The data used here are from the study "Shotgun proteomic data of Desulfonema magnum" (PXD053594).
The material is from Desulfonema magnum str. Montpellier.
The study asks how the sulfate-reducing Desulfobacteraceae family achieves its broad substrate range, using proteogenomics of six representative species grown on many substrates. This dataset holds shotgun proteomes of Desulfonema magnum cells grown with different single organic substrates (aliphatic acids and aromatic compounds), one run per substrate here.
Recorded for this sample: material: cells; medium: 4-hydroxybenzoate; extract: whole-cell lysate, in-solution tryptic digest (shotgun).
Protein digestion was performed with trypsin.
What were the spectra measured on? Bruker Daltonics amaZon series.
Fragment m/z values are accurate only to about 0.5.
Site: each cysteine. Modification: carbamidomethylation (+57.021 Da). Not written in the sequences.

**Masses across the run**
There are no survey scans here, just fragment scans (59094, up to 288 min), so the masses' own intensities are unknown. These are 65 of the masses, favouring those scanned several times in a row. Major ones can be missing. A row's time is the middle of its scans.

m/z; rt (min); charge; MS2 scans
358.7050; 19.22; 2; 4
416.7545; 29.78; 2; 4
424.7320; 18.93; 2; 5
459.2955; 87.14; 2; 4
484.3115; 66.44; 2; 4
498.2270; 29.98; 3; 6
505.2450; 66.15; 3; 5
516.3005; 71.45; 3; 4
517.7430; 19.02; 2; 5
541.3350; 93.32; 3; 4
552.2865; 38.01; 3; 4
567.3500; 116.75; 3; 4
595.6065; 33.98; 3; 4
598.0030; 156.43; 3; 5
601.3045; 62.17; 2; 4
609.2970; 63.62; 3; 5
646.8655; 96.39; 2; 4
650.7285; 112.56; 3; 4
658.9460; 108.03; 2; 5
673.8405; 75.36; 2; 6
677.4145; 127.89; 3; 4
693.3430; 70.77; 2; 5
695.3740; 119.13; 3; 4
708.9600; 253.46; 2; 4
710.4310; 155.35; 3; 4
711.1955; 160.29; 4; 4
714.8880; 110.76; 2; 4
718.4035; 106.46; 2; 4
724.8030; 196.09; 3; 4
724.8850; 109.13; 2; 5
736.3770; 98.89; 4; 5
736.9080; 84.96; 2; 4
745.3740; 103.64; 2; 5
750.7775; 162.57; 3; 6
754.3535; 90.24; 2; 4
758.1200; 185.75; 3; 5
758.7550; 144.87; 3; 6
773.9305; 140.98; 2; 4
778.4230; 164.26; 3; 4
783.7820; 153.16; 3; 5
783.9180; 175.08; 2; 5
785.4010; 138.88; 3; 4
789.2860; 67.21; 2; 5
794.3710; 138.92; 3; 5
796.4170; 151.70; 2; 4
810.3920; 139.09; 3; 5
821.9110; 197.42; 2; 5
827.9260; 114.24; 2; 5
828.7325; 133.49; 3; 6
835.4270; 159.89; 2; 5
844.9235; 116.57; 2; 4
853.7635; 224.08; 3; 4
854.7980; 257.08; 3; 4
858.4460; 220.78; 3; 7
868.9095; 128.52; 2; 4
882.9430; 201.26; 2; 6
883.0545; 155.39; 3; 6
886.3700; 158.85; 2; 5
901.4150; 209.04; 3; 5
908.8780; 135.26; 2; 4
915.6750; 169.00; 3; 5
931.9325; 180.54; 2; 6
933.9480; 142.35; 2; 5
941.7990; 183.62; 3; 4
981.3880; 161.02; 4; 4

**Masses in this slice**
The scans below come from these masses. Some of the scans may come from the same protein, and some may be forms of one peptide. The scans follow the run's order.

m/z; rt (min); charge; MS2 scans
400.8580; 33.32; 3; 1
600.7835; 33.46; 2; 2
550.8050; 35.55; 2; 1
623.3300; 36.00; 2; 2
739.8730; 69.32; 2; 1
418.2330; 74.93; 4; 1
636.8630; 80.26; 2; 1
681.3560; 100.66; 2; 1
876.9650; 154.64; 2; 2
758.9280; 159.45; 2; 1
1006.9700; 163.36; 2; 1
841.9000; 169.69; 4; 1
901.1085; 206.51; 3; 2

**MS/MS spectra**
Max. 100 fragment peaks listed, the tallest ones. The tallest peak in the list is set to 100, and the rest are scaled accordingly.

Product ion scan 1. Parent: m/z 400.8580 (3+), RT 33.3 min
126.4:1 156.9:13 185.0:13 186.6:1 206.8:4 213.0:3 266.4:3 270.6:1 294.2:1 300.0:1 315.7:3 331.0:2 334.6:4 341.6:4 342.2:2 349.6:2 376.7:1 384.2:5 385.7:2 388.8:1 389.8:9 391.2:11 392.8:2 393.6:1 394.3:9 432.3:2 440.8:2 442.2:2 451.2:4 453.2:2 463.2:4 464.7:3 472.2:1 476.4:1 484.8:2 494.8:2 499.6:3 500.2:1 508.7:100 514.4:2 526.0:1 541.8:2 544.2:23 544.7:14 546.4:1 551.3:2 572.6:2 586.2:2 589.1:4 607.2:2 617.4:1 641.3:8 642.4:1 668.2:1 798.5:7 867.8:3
Match: LADMEVEHEK
How sure: 0.99
Protein: Rubrerythrin (dnm_079730, A0A975BVC0)
Ion assignments:
a2	156.9
b2	185.0
y7-H2O^2	442.2
y7^2	451.2
b8^2	463.2
y8^2	508.7
y9^2	544.2
y5	641.3
y5 isotope	642.4

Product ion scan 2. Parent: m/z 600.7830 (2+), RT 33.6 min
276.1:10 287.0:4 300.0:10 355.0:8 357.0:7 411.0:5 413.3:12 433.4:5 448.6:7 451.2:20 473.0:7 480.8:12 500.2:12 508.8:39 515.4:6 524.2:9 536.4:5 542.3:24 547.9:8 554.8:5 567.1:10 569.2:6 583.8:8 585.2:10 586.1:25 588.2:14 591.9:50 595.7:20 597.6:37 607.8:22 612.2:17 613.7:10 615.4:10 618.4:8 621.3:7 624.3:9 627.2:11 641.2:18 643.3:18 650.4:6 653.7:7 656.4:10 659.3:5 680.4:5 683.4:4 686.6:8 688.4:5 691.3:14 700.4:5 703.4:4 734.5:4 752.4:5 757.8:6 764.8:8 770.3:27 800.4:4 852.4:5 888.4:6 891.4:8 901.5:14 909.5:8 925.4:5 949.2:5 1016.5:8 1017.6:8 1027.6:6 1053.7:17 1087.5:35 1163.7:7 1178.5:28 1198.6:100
Match: LADMEVEHEK
How sure: 0.99
Protein: Rubrerythrin (dnm_079730, A0A975BVC0)
Ion assignments:
y2	276.1
b3	300.0
y3	413.3
y7^2	451.2
y8^2	508.8
y4-H2O	524.2
y4	542.3
p-H2O^2	591.9
y5-NH3	624.3
y5 or b6-H2O	641.2
b6	659.3
y6-H2O	752.4
y6 or b7-H2O	770.3
y7	901.5
b8	925.4
y8	1016.5
y9	1087.5

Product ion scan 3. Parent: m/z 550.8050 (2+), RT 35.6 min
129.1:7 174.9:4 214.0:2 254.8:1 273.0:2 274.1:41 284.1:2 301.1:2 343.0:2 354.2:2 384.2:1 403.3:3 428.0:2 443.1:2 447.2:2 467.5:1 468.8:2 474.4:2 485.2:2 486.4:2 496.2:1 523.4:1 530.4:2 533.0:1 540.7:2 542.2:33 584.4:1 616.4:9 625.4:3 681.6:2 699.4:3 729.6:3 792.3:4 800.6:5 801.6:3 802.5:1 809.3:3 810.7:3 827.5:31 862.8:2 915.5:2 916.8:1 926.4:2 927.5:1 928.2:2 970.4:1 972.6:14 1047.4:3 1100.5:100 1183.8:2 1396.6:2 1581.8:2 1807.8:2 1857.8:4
Match: KGDAINVEVR
How sure: 0.99
Protein: DUF5666 domain-containing protein (dnm_004990, A0A975BFF6)
Ion assignments:
y1	174.9
a3	273.0
y2	274.1
y3	403.3
p-H2O^2	542.2
y5	616.4
y6	729.6
y7	800.6
y7 isotope	801.6
b8-H2O	809.3
b8	827.5
y8	915.5
b9	926.4
b9 isotope	927.5
y9	972.6

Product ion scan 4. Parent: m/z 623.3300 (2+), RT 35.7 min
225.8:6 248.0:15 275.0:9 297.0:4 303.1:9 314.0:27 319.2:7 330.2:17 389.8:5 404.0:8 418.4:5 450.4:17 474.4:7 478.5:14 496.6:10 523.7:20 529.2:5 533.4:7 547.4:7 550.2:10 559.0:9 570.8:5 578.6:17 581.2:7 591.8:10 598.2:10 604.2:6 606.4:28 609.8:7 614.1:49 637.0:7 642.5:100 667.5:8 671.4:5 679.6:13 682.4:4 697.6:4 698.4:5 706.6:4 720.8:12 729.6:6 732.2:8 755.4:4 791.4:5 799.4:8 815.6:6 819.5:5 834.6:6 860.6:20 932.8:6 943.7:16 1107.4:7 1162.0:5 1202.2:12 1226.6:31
Match: TVIISGAADDKR
How sure: 0.99
Protein: Beta sliding clamp (dnaN, A0A975GKF0)
Ion assignments:
y2	303.1
b3	314.0
y3	418.4
y10^2	523.7
y4	533.4
y5	604.2
p-H2O^2	614.1
b7	642.5
y7	732.2
y8	819.5
b10	943.7

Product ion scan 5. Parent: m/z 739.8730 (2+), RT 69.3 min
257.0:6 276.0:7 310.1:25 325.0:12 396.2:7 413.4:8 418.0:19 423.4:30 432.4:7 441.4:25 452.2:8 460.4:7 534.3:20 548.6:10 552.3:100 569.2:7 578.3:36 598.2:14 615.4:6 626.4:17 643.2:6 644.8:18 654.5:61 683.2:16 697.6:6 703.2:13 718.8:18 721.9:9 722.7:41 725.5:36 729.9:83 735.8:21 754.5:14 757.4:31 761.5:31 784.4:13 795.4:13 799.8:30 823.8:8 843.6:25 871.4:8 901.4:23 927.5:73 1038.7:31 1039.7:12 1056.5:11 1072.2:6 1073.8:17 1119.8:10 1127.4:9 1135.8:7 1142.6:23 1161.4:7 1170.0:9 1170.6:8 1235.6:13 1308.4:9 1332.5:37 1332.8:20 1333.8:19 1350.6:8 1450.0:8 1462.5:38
Match: VAGGGVHFSDEIYK
How sure: 0.99
Protein: Serine protein kinase (prkA, A0A975GNY4)
Ion assignments:
y2	310.1
a6	413.4
y3	423.4
b6	441.4
y4-H2O	534.3
y4	552.3
y9^2	569.2
b7	578.3
y10^2	598.2
y11^2	626.4
a8	697.6
b8	725.5
y6	754.5
y7	901.4
b10	927.5
y8	1038.7
y8 isotope	1039.7
b11	1056.5
b13	1332.5

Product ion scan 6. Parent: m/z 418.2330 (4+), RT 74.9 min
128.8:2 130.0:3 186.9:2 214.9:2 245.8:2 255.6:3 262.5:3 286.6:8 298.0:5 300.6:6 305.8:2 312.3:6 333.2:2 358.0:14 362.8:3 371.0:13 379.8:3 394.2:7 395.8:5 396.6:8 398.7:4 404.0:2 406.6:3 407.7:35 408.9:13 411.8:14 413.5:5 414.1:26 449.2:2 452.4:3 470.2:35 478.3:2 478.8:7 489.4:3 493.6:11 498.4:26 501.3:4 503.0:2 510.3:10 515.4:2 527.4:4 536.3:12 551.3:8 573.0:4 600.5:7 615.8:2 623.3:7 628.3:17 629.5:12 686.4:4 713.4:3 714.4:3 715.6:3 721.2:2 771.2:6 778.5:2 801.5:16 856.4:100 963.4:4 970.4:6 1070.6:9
Match: DGLWKDKNIVKPTR
How sure: 0.75
Protein: Uncharacterized protein (dnm_045860, A0A975BP67), if the peptide is right
Ion assignments:
y8^2	478.3
y9^2 or b9^2	536.3
b9 or y9	1070.6

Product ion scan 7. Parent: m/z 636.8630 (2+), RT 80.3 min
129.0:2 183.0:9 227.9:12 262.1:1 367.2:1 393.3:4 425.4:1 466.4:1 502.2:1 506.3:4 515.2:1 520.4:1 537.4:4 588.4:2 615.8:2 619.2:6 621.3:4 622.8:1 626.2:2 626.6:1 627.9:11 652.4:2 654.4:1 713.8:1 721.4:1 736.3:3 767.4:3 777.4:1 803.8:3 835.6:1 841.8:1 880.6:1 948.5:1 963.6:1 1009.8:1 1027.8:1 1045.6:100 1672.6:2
Match: VKPLVDDLMSR
How sure: 0.99
Protein: Sulfite reductase, dissimilatory-type, subunit beta (dsrB, A0A975GSN7)
Ion assignments:
y3	393.3
y4	506.3
b5-NH3	520.4
b5	537.4
y5	621.3
p-H2O^2	627.9
b6	652.4
y6	736.3
b7	767.4
b8	880.6
y9	1045.6

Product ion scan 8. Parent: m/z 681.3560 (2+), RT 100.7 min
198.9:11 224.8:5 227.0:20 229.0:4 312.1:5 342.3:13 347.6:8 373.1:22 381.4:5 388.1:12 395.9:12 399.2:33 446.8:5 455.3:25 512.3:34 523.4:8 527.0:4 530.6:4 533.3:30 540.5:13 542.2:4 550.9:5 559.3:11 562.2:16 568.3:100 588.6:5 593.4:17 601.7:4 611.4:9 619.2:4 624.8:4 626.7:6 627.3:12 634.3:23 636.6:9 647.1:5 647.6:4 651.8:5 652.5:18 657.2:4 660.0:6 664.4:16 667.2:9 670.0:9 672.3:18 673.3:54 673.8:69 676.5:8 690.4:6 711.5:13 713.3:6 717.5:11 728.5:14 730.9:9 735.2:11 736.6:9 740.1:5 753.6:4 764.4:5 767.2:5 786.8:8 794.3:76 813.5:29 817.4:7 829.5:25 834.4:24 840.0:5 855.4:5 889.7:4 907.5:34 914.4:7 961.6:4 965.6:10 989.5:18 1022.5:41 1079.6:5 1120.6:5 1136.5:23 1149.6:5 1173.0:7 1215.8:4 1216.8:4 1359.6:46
Match: LILDICTCPEK
How sure: 0.99
Protein: DUF5666 domain-containing protein (dnm_004990, A0A975BFF6)
Ion assignments:
b2	227.0
y3	373.1
b4	455.3
y4	533.3
b5 or y9^2	568.3
y10^2	624.8
y5	634.3
p-H2O^2	672.3
p-NH3^2	673.3
b6	728.5
y6	794.3
b7	829.5
y7	907.5
b8	989.5
y8	1022.5
b10	1215.8

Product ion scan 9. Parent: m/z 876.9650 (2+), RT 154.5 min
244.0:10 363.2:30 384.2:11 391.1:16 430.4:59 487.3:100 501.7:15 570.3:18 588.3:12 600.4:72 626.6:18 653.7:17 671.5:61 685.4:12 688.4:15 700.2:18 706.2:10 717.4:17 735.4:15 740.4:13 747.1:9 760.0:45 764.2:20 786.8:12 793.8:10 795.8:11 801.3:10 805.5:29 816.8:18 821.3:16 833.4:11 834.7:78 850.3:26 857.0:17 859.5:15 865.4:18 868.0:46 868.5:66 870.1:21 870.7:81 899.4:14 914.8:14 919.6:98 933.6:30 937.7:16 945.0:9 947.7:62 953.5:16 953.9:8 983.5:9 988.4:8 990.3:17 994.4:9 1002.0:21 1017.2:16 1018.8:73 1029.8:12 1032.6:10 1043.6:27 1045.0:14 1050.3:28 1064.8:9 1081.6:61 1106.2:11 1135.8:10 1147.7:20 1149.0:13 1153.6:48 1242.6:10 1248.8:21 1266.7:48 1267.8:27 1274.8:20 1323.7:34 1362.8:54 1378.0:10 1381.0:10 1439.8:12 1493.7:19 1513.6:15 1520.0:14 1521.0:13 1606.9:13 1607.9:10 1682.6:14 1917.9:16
Match: YAGVSQEALYAIGGILK
How sure: 0.99
Protein: Glutamine synthetase (glnA, A0A975GRT3)
Ion assignments:
y4	430.4
y5	487.3
b6-H2O	588.3
y6	600.4
y7	671.5
b7-H2O	717.4
b7	735.4
y15^2	760.0
y16^2	795.8
y8	834.7
p-H2O^2	868.5
b9	919.6
y9	947.7
y10	1018.8
y11	1147.7
b11	1153.6
b12	1266.7
b12 isotope	1267.8
b13	1323.7
y13	1362.8
b16	1606.9
b16 isotope	1607.9

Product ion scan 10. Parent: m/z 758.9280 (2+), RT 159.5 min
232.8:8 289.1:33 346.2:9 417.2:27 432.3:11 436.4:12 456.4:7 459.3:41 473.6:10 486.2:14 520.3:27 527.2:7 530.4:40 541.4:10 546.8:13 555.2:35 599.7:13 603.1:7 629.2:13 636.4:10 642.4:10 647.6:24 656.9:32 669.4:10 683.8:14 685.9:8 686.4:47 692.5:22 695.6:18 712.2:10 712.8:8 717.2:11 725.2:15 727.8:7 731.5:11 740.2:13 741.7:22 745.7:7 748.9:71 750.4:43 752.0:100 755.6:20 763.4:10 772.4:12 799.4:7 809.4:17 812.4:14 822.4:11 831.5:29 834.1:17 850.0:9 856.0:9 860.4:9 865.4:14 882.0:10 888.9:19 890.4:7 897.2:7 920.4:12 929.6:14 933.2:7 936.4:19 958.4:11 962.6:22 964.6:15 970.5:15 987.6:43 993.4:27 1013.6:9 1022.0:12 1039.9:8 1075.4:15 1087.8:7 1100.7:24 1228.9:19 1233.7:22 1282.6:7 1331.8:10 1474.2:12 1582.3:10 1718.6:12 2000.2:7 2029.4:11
Match: DLVQVYLGVIQNR
How sure: 0.99
Protein: Serine protein kinase (prkA, A0A975GNY4)
Ion assignments:
y2	289.1
y3	417.2
b4	456.4
a5	527.2
y4	530.4
b5	555.2
y5	629.2
y6-NH3	669.4
y6	686.4
p-H2O^2	750.4
y7	799.4
b7	831.5
y8	962.6
b9-NH3	970.5
b9	987.6
b10	1100.7
b11	1228.9

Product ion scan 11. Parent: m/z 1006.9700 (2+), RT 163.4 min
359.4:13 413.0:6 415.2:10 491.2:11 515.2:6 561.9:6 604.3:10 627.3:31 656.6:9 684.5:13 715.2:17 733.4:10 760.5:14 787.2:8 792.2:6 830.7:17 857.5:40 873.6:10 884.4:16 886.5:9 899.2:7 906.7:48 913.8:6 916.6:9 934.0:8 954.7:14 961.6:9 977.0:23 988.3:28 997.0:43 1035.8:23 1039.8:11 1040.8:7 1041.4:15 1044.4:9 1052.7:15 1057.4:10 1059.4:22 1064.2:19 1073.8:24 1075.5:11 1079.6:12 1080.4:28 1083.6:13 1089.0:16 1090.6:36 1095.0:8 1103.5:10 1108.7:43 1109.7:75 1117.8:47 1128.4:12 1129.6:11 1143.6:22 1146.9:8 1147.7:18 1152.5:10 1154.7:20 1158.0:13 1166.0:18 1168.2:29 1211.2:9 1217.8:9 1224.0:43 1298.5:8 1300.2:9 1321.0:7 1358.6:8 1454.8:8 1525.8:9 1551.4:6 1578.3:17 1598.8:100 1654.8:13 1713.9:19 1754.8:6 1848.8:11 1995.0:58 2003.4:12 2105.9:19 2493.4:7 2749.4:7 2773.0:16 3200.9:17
Match: ISVDPDYDFMDNLELVK
How sure: 0.99
Protein: Serine protein kinase (prkA, A0A975GNY4)
Ion assignments:
y3	359.4
b4	415.2
b6	627.3
y6	715.2
y7	830.7
y14^2	857.5
y15^2	906.7
y8	961.6
b9	1052.7
y9	1108.7
y10	1224.0
b11	1298.5
b13	1525.8
y13	1598.8
b14	1654.8
y14	1713.9
b16-H2O	1848.8

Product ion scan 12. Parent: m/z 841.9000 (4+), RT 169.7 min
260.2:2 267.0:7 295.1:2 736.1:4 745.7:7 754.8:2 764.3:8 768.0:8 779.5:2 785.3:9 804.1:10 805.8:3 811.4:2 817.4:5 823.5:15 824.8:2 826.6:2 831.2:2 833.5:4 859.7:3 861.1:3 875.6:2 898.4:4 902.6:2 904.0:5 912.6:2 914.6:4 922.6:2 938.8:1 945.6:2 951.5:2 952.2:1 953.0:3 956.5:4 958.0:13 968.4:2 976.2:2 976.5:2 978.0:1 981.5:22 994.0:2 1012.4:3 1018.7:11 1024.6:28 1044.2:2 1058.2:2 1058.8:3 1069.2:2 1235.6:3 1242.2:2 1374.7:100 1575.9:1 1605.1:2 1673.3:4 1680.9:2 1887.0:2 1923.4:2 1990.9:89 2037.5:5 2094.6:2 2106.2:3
Match: FFEACELDFTHHLIDDFRDPAYYTWR
How sure: 0.95
Protein: Sulfite reductase, dissimilatory-type, subunit beta (dsrB, A0A975GSN7)
Ion assignments:
a2	267.0
b2	295.1
y17^3	736.1
b12^2	768.0
y18^3	785.3
b19^3	804.1
y19^3	823.5
y20^3	861.1
y7	956.5
y23^3	981.5
b8	1012.4
y10	1374.7
b16	1990.9

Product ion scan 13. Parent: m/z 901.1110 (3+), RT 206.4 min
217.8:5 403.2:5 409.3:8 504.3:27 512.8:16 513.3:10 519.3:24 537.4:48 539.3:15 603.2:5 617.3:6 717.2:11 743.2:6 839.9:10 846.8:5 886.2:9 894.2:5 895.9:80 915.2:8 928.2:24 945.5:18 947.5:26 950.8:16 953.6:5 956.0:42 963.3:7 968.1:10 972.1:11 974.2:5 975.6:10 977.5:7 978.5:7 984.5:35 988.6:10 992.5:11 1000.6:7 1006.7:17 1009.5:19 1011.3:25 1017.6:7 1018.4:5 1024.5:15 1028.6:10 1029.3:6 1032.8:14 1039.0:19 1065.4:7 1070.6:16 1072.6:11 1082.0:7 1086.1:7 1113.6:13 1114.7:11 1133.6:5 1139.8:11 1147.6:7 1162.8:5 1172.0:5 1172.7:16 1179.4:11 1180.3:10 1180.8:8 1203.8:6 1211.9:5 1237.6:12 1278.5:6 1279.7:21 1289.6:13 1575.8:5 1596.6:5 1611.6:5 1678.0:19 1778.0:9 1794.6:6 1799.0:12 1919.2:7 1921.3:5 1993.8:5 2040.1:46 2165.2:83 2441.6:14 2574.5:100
Match: KTDMGNSLVWAFVLDQIMDKFDK
How sure: 0.95
Protein: DUF5666 domain-containing protein (dnm_004990, A0A975BFF6)
Ion assignments:
y3	409.3
y8^2	512.8
y4-H2O	519.3
y4	537.4
b7-NH3 or b13-NH3^2	717.2
b15^2	839.9
y15^2	928.2
y16-H2O^2	975.6
y16^2	984.5
y8-H2O	1006.7
y8	1024.5
y19^2	1113.6
y9	1139.8
y20^2	1179.4
b11	1203.8
b21-H2O^2	1211.9
b15	1678.0
b17	1919.2
b19	2165.2

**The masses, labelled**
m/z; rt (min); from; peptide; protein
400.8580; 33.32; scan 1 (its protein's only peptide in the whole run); LADMEVEHEK; Rubrerythrin (A0A975BVC0) (rests on one peptide)
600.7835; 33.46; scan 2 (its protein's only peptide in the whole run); LADMEVEHEK; Rubrerythrin (A0A975BVC0) (rests on one peptide)
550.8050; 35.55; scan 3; KGDAINVEVR; DUF5666 domain-containing protein (A0A975BFF6)
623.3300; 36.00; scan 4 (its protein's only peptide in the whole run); TVIISGAADDKR; dnaN (rests on one peptide)
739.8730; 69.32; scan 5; VAGGGVHFSDEIYK; prkA
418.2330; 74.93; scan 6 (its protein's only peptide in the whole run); DGLWKDKNIVKPTR (uncertain); Uncharacterized protein (A0A975BP67), if the peptide is right (rests on one peptide)
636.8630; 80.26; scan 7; VKPLVDDLMSR; dsrB
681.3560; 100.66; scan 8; LILDICTCPEK; DUF5666 domain-containing protein (A0A975BFF6)
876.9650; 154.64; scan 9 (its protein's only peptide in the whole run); YAGVSQEALYAIGGILK; glnA (rests on one peptide)
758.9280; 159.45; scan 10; DLVQVYLGVIQNR; prkA
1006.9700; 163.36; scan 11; ISVDPDYDFMDNLELVK; prkA
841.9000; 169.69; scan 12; FFEACELDFTHHLIDDFRDPAYYTWR; dsrB
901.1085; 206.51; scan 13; KTDMGNSLVWAFVLDQIMDKFDK; DUF5666 domain-containing protein (A0A975BFF6)

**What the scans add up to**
- Scans 3, 8 and 13: 3 peptides of DUF5666 domain-containing protein (dnm_004990, A0A975BFF6). These scans cover residues 107-117, 269-278 and 366-388 of its 435 residues.
- Scans 5, 10 and 11: 3 peptides of Serine protein kinase (prkA, A0A975GNY4). These scans cover residues 277-290, 294-306 and 605-621 of its 686 residues.
- Scans 7 and 12: 2 peptides of Sulfite reductase, dissimilatory-type, subunit beta (dsrB, A0A975GSN7). These scans cover residues 111-121 and 350-375 of its 382 residues.